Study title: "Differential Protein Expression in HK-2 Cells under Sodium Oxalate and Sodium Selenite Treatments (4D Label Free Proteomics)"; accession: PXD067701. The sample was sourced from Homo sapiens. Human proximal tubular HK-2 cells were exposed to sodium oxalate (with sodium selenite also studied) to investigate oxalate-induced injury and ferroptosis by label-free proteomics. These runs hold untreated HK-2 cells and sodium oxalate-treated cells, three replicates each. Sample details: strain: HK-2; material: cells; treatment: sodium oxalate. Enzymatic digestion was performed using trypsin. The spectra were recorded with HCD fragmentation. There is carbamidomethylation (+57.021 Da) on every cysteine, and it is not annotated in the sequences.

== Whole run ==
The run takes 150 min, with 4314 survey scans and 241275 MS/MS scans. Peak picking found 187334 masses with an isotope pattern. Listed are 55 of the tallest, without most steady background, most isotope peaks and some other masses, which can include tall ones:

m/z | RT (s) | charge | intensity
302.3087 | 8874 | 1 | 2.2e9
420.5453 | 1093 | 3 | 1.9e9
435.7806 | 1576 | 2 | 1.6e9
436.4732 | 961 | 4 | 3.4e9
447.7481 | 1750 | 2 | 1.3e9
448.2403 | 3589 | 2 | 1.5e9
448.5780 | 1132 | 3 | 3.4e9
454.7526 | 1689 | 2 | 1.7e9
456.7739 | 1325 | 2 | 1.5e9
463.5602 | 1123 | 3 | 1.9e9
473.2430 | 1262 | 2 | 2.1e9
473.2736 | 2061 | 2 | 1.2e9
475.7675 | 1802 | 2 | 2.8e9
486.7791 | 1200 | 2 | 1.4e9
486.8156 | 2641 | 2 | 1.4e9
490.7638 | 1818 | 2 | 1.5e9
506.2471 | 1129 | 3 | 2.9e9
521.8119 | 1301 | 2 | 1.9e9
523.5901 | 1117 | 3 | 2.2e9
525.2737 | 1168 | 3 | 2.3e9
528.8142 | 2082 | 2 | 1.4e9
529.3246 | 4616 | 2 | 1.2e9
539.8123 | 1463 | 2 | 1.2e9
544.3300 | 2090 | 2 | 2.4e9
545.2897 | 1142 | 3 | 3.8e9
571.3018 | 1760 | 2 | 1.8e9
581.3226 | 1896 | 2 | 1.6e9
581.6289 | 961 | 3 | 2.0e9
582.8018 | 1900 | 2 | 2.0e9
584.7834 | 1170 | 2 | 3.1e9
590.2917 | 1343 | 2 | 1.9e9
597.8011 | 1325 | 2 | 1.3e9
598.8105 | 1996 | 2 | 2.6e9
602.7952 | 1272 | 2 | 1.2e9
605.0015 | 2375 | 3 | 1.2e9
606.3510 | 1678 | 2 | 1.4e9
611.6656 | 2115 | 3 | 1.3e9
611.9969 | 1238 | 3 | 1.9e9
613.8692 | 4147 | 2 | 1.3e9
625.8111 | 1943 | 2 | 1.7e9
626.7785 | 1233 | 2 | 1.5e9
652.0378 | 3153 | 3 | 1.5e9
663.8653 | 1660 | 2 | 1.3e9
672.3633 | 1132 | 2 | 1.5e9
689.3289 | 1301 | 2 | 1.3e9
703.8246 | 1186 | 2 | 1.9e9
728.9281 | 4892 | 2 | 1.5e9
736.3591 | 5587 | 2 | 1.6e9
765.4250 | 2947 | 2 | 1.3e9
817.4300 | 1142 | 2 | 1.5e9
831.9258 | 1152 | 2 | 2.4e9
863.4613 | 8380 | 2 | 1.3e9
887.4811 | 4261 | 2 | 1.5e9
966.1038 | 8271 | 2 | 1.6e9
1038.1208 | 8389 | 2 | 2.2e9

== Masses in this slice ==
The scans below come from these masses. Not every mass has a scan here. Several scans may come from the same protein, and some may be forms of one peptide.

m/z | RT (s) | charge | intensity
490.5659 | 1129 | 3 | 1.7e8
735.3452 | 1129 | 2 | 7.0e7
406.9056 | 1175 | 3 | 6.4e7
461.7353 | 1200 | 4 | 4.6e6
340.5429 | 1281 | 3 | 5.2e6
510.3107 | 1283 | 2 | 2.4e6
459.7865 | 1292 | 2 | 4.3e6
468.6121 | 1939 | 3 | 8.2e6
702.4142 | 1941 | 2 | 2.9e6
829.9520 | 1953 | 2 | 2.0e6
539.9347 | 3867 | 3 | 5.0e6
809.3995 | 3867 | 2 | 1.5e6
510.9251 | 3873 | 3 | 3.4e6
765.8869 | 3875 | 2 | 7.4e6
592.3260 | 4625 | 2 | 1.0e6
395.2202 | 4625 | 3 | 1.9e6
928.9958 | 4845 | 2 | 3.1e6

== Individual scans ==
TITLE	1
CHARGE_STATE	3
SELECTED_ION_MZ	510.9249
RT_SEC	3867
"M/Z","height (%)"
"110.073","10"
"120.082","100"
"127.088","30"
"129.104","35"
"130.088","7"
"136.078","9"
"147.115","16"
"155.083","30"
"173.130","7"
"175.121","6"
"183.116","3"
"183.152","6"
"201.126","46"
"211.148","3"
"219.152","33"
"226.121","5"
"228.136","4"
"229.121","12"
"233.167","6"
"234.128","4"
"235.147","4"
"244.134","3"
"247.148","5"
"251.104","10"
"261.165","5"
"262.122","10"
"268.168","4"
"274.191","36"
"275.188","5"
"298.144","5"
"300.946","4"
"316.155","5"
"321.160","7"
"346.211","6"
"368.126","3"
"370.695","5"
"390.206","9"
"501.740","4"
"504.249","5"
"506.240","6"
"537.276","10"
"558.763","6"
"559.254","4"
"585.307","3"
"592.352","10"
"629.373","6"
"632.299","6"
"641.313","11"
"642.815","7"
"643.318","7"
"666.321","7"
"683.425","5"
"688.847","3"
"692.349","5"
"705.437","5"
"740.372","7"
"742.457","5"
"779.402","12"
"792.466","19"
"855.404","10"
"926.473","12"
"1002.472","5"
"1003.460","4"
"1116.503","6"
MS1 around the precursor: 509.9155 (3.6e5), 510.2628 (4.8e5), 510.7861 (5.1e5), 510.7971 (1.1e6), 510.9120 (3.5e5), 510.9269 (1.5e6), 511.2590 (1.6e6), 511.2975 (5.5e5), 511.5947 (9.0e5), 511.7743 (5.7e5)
Peaks accounted for: y1 = 175.121 | y2 = 274.191 | y4 = 504.249 | y5 = 641.313 | y5^2+ = 321.160 | y6 = 740.372 | y6^2+ = 370.695 | y7 = 855.404 | y8 = 1002.472 | y8^2+ = 501.740 | y9 = 1116.503 | y9^2+ = 558.763 | y10^2+ = 632.299 | y11^2+ = 688.847 | b2 = 155.083 | b3 = 268.168 | a2 = 127.088 | internal PL-28 = 183.152 | internal PL = 211.148 | internal LF-28 = 233.167 | internal FN-28 = 234.128 | internal LF = 261.165 | internal FN = 262.122 | internal HDD = 368.126 | imm H = 110.073 | imm F = 120.082
Call: GPLFNFDVHDDVR (0.99)
Protein: Protein FAM50A (FAM50A, Q14320)

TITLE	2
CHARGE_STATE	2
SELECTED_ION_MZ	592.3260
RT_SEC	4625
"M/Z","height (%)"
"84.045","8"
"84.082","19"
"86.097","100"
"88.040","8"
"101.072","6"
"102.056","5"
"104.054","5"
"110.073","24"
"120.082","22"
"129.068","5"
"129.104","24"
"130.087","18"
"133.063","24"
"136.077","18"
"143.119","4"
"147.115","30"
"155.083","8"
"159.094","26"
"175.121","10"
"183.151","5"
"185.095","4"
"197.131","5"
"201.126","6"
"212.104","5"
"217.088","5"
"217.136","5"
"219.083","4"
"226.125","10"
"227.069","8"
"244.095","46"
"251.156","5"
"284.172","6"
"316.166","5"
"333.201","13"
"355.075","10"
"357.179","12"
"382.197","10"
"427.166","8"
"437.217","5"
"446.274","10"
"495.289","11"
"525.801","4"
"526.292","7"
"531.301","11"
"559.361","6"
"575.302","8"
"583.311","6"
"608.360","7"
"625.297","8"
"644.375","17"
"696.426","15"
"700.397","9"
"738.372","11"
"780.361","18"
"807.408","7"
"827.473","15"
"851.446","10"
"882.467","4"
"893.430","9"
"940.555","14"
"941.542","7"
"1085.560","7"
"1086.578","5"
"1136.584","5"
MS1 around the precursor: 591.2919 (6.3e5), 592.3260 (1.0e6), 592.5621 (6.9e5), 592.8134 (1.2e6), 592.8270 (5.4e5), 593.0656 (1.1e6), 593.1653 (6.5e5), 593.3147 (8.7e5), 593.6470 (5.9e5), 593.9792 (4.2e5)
Peaks accounted for: y1 = 147.115 | y2 = 333.201 | y3 = 446.274 | y4 = 559.361 | y5 = 696.426 | y6 = 827.473 | y7 = 940.555 | b2 = 244.095 | b3 = 357.179 | b6 = 738.372 | b7 = 851.446 | y1-18 = 129.104 | y1-17 = 130.087 | y2-17 = 316.166 | y8-17^2+ = 526.292 | b2-17 = 227.069 | a1 = 88.040 | parent-18^2+ = 583.311 | internal LMH = 382.197 | imm Q-17 = 84.045 | imm K-17 = 84.082 | imm L/I = 86.097 | imm Q = 101.072 | imm M = 104.054 | imm H = 110.073 | imm W = 159.094
Call: DQLMHLLWK (0.99)
Protein: NADH-ubiquinone oxidoreductase chain 1 (MT-ND1, P03886)

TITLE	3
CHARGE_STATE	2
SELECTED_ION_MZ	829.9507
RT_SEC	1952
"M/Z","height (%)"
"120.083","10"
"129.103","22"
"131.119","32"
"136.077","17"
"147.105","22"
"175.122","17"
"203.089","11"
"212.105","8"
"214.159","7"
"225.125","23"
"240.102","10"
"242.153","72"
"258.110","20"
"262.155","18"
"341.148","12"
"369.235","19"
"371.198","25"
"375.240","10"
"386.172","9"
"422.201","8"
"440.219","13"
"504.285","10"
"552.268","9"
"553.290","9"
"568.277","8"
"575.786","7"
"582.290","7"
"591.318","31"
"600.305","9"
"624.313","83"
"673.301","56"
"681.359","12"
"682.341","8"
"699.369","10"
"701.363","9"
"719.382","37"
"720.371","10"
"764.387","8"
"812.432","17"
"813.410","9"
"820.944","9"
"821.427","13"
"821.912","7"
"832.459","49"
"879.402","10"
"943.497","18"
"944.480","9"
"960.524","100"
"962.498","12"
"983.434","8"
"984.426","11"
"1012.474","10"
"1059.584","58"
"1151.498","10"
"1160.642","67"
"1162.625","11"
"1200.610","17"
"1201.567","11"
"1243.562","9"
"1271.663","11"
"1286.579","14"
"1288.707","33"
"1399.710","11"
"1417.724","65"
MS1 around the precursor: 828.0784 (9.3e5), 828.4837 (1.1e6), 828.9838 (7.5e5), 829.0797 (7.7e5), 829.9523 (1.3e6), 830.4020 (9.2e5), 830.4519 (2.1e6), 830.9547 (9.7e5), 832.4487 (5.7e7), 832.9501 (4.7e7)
Peaks accounted for: y1 = 175.122 | y2 = 262.155 | y3 = 375.240 | y4 = 504.285 | y5 = 591.318 | y6 = 719.382 | y7 = 832.459 | y8 = 960.524 | y9 = 1059.584 | y10 = 1160.642 | y11 = 1288.707 | b2 = 242.153 | b3 = 371.198 | b5 = 600.305 | b6 = 699.369 | y6-18 = 701.363 | y8-17 = 943.497 | y11-17 = 1271.663 | b2-17 = 225.125 | b5-18 = 582.290 | b6-18 = 681.359 | a2 = 214.159 | parent-18^2+ = 820.944 | parent-17^2+ = 821.427 | internal QE-18 = 240.102 | internal QE = 258.110 | internal QEQ = 386.172
Call: LQEQTVQLQSELSR (0.99)
Protein: Nucleoprotein TPR (TPR, P12270)

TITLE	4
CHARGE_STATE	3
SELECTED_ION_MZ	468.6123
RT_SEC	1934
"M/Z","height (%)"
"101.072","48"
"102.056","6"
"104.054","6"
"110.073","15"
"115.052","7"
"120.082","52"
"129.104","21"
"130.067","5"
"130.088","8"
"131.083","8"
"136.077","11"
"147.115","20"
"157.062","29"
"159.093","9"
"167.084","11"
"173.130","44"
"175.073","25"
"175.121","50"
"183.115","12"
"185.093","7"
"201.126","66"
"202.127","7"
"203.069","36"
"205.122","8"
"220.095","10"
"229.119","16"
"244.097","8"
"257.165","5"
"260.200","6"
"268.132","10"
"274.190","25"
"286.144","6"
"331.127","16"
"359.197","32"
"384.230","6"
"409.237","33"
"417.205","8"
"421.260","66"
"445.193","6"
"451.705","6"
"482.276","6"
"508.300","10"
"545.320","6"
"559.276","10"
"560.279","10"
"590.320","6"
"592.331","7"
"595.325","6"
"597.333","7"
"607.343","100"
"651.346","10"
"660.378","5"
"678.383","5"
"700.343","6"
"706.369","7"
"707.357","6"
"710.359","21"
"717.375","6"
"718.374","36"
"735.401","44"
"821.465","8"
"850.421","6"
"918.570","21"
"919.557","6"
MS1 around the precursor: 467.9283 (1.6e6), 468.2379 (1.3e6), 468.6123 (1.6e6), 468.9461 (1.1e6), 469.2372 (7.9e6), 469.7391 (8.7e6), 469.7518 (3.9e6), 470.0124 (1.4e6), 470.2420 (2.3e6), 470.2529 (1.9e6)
Peaks accounted for: y1 = 175.121 | y3 = 409.237 | y3^2+ = 205.122 | y4 = 508.300 | y8 = 918.570 | b2 = 201.126 | y10-17^2+ = 545.320 | b2-18 = 183.115 | a2 = 173.130 | internal PST-18 = 268.132 | internal PST = 286.144 | internal PSTPTL = 597.333 | imm H = 110.073 | b2 isotope = 202.127
Call: TVPSTPTLVVPHR (0.90)
Protein: Nucleoprotein TPR (TPR, P12270)

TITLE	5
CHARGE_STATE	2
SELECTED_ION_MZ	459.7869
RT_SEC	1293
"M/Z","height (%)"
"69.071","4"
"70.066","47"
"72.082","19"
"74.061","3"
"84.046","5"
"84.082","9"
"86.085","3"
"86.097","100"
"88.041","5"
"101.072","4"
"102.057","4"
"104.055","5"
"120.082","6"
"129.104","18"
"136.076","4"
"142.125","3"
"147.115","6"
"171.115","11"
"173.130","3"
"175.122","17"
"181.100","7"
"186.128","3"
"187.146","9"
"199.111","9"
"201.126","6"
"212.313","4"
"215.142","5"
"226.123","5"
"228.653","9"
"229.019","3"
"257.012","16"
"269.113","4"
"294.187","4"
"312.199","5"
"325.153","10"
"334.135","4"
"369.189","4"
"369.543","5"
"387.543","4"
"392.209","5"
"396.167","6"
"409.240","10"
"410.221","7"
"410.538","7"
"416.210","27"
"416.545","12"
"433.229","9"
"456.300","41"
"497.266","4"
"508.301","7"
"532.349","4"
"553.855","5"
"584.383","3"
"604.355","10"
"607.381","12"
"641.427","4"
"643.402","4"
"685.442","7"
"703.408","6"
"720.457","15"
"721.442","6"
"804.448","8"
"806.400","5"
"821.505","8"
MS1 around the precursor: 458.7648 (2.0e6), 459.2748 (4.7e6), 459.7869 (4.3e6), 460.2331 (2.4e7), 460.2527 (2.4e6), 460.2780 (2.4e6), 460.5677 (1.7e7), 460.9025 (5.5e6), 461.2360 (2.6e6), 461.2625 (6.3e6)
Compared with scan 4, the neutral mass is about 485.26 Da lighter. The peaks in common include scan 4's y1, y3 and y4.
Peaks accounted for: y1 = 175.122 | y3 = 409.240 | y4 = 508.301 | y6 = 720.457 | y7 = 821.505 | b2 = 199.111 | b3 = 312.199 | b6 = 607.381 | y3-17 = 392.209 | b2-18 = 181.100 | b3-18 = 294.187 | a2 = 171.115 | internal TL-28 = 187.146 | internal TL = 215.142 | imm P = 70.066 | imm V = 72.082 | imm T = 74.061 | imm L/I = 86.097
Call: PTLVVPHR (0.98)
Protein: Nucleoprotein TPR (TPR, P12270)

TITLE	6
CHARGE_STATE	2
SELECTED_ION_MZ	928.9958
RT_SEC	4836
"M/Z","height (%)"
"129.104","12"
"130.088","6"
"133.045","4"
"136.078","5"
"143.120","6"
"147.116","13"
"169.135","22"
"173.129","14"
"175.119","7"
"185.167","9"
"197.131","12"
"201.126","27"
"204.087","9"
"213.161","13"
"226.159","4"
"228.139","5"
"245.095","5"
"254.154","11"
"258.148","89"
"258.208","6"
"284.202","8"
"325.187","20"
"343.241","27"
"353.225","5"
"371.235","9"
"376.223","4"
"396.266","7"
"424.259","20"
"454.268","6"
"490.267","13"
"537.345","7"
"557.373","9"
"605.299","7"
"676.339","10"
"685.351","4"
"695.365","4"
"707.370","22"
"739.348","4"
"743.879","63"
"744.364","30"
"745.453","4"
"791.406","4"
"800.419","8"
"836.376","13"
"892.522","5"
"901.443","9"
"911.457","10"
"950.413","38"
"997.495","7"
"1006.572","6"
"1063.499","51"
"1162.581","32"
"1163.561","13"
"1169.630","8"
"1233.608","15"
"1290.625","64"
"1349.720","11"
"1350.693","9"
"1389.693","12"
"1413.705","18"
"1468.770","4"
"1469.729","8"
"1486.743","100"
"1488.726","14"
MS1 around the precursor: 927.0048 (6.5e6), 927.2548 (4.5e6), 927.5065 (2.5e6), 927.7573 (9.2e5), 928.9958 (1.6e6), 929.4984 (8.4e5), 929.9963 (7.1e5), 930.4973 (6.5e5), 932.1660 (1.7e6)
Peaks accounted for: y1 = 147.116 | y4 = 376.223 | y5 = 490.267 | y6 = 605.299 | y7 = 676.339 | y8 = 836.376 | y9 = 950.413 | y10 = 1063.499 | y11 = 1162.581 | y12 = 1233.608 | y13 = 1290.625 | y14 = 1389.693 | y15 = 1486.743 | y15^2+ = 743.879 | y16^2+ = 800.419 | b2 = 201.126 | b3 = 258.148 | b4 = 371.235 | y1-18 = 129.104 | y1-17 = 130.088 | y15-17 = 1469.729 | y16-18^2+ = 791.406 | b4-18 = 353.225 | b14-18 = 1349.720 | b14-17 = 1350.693 | a2 = 173.129 | a4 = 343.241 | internal PV-28 = 169.135 | internal VI-28 = 185.167 | internal PV = 197.131 | internal VI = 213.161 | internal IN = 228.139 | internal PVG = 254.154 | internal LGL = 284.202 | internal PVGAV = 424.259 | internal PVGAVI = 537.345 | imm C(cam) = 133.045
Call: SLGLPVGAVINCADNTGAK (0.99)
Protein: Large ribosomal subunit protein uL14 (RPL23, P62829)

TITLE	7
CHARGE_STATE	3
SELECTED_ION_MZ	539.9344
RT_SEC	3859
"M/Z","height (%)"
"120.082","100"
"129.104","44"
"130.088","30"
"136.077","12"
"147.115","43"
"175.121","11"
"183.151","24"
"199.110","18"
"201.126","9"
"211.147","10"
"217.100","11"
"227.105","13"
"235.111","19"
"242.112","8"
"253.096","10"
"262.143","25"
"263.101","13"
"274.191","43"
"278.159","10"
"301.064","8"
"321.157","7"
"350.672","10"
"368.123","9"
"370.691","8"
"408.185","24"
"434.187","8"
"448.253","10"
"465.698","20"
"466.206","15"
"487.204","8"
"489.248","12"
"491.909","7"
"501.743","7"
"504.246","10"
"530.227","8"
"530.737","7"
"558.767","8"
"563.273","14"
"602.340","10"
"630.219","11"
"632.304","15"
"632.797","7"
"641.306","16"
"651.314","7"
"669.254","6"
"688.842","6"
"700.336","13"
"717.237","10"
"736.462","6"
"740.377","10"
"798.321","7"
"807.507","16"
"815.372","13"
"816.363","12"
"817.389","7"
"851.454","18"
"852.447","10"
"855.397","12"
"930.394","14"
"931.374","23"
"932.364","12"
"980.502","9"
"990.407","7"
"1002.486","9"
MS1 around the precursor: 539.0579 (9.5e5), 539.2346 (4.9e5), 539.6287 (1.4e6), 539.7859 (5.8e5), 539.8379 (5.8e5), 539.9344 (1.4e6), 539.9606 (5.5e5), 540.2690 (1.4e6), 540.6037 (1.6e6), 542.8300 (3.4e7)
Against scan 1, this peptide measures about 87.03 Da heavier. Shared peaks include scan 1's y6, y6^2+, y7, y8, y8^2+, y9^2+, y10^2+ and y11^2+. Moved by the same mass: scan 1's b2 to 242.112 (b3 here).
Peaks accounted for: y1 = 175.121 | y2 = 274.191 | y4 = 504.246 | y5 = 641.306 | y5^2+ = 321.157 | y6 = 740.377 | y6^2+ = 370.691 | y7 = 855.397 | y8 = 1002.486 | y8^2+ = 501.743 | y9^2+ = 558.767 | y10^2+ = 632.304 | y11^2+ = 688.842 | b3 = 242.112 | internal HDD = 368.123 | imm F = 120.082
Call: SGPLFNFDVHDDVR (0.99)
Protein: Protein FAM50A (FAM50A, Q14320)

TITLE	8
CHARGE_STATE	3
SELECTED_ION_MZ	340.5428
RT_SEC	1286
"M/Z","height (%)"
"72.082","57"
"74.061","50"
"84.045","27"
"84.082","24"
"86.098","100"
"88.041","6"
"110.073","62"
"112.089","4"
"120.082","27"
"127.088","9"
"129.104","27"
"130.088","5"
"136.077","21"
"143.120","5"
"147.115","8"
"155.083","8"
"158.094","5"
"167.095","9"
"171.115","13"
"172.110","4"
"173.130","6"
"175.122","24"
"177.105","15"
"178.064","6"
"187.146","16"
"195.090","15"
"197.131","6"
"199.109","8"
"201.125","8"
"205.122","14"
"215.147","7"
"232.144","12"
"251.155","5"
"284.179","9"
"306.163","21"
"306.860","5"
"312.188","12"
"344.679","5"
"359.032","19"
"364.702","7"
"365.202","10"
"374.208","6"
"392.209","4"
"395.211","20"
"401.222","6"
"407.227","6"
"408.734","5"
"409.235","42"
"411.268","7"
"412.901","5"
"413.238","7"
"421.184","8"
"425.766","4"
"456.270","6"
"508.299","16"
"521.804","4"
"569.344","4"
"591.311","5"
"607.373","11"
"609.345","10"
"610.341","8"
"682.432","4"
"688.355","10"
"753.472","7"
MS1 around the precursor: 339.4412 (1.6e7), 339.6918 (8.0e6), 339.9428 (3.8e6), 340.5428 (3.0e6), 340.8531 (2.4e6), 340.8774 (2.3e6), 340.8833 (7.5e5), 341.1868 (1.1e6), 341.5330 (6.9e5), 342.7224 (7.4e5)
Against scan 5, this peptide measures about 101.05 Da heavier. The peaks in common include that scan's y1, y3 and y4. Shifted by that mass: scan 5's b3 to 413.238 (b4 here).
Peaks accounted for: y1 = 175.122 | y3 = 409.235 | y3^2+ = 205.122 | y4 = 508.299 | y5 = 607.373 | y8^3+ = 306.860 | b2 = 199.109 | b4 = 413.238 | y1-17 = 158.094 | y3-17 = 392.209 | a1 = 74.061 | a2 = 171.115 | internal VP = 197.131 | imm V = 72.082 | imm L/I = 86.098 | imm H = 110.073 | imm R-17 = 112.089
Call: TPTLVVPHR (0.95)
Protein: Nucleoprotein TPR (TPR, P12270)

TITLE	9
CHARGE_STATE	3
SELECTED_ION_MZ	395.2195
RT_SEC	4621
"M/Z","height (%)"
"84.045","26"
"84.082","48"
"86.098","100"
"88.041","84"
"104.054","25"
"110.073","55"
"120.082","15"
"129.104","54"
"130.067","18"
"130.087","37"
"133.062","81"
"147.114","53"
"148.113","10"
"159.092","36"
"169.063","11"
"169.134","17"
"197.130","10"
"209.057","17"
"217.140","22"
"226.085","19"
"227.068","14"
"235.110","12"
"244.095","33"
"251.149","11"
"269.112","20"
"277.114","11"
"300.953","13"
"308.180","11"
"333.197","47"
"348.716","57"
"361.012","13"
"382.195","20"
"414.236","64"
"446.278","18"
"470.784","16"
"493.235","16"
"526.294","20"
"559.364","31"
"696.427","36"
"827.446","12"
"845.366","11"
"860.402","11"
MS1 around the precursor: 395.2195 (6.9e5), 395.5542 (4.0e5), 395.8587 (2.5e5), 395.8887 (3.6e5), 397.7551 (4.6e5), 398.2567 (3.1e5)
Same neutral mass as scan 2, in a different charge state and at about the same time. Recurring here: scan 2's b2, y1, y2, y3, y4 and y5.
Peaks accounted for: y1 = 147.114 | y2 = 333.197 | y3 = 446.278 | y4 = 559.364 | y5 = 696.427 | y5^2+ = 348.716 | y6^2+ = 414.236 | y7^2+ = 470.784 | b2 = 244.095 | y1-18 = 129.104 | y1-17 = 130.087 | y8-17^2+ = 526.294 | b2-18 = 226.085 | b2-17 = 227.068 | a1 = 88.041 | internal LMH = 382.195 | imm Q-17 = 84.045 | imm K-17 = 84.082 | imm L/I = 86.098 | imm M = 104.054 | imm H = 110.073 | imm W = 159.092
Call: DQLMHLLWK (0.99)
Protein: NADH-ubiquinone oxidoreductase chain 1 (MT-ND1, P03886)

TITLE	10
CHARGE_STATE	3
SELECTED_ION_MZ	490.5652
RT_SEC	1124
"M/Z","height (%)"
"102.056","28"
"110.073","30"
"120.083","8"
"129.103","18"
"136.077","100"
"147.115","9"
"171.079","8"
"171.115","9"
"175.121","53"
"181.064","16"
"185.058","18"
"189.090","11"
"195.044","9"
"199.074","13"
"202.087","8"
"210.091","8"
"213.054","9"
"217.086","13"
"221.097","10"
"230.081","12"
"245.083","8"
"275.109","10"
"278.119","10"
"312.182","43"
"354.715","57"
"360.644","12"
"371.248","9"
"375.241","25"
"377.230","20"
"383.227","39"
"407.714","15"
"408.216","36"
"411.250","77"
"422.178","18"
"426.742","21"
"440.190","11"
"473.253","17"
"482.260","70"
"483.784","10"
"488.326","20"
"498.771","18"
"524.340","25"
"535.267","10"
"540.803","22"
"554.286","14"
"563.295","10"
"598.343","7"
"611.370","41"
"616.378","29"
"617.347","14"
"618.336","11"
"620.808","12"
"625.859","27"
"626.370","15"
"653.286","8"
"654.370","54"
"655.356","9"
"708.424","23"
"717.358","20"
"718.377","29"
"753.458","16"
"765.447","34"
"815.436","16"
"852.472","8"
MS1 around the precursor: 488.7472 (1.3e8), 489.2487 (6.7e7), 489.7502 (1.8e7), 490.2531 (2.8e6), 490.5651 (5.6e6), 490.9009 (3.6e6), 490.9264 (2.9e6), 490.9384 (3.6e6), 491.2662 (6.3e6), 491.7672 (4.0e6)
Peaks accounted for: y1 = 175.121 | y3 = 375.241 | y4 = 488.326 | y6^2+ = 377.230 | y8^2+ = 498.771 | y9^2+ = 563.295 | y10^2+ = 620.808 | b2 = 230.081 | y9-18^2+ = 554.286 | b2-17 = 213.054 | a2 = 202.087 | imm E = 102.056 | imm H = 110.073
Call: DNDENEHQLSLR (0.99)
Protein: Nucleophosmin (NPM1, P06748)

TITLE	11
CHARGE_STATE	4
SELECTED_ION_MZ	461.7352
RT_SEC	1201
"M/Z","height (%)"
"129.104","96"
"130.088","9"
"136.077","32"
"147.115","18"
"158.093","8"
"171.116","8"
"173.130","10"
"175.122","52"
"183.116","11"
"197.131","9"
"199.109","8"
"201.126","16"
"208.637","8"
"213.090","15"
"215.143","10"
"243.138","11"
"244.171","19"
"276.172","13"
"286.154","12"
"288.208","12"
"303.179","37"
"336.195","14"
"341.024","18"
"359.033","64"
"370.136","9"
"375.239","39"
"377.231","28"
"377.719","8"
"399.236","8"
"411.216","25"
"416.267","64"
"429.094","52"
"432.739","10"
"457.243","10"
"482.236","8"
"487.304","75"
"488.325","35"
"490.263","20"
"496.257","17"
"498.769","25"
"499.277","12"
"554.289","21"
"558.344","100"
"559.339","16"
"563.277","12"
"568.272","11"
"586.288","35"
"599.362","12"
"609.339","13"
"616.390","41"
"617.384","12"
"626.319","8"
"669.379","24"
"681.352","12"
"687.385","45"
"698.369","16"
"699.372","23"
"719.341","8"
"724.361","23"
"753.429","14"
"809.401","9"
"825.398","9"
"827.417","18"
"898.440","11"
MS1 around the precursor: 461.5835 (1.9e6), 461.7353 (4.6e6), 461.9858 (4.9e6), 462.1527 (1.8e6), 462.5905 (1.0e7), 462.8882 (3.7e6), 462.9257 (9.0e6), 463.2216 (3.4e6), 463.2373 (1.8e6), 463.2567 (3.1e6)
Relative to scan 10, the neutral mass is about 374.24 Da heavier. Shared peaks include that scan's y1, y4, y6^2+ and y8^2+.
Peaks accounted for: y1 = 175.122 | y2 = 288.208 | y4 = 488.325 | y5 = 616.390 | y6 = 753.429 | y6^2+ = 377.231 | y8^2+ = 498.769 | y9^2+ = 563.277 | b2 = 276.172 | b3 = 375.239 | b4 = 490.263 | b6 = 719.341 | y1-17 = 158.093 | y5-17 = 599.362 | y7-18^2+ = 432.739 | y9-18^2+ = 554.289 | b5-18 = 586.288 | internal KVDN = 457.243
Call: FKVDNDENEHQLSLR (0.99)
Protein: Nucleophosmin (NPM1, P06748)

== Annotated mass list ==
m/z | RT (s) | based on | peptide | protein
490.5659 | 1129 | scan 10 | DNDENEHQLSLR | NPM1
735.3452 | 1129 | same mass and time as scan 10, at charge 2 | DNDENEHQLSLR | NPM1
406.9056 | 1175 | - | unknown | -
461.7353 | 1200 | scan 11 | FKVDNDENEHQLSLR | NPM1
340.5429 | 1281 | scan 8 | TPTLVVPHR | TPR
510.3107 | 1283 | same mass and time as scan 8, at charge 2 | TPTLVVPHR | TPR
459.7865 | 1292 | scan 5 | PTLVVPHR | TPR
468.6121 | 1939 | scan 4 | TVPSTPTLVVPHR | TPR
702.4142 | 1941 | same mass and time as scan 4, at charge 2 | TVPSTPTLVVPHR | TPR
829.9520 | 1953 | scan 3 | LQEQTVQLQSELSR | TPR
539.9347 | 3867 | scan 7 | SGPLFNFDVHDDVR | FAM50A
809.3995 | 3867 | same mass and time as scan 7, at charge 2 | SGPLFNFDVHDDVR | FAM50A
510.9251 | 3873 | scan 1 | GPLFNFDVHDDVR | FAM50A
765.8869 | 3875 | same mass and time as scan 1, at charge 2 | GPLFNFDVHDDVR | FAM50A
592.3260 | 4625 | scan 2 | DQLMHLLWK | MT-ND1
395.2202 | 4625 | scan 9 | DQLMHLLWK | MT-ND1
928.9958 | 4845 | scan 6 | SLGLPVGAVINCADNTGAK | RPL23

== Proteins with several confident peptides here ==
- Scans 1 and 7: 2 peptides of Protein FAM50A (FAM50A, Q14320). These scans cover residues 276-289 of its 339 residues.
- Scans 3, 4, 5 and 8: 4 peptides of Nucleoprotein TPR (TPR, P12270). These scans cover residues 1514-1527 and 2133-2145 of its 2363 residues.
- Scans 10 and 11: 2 peptides of Nucleophosmin (NPM1, P06748). These scans cover residues 31-45 of its 294 residues.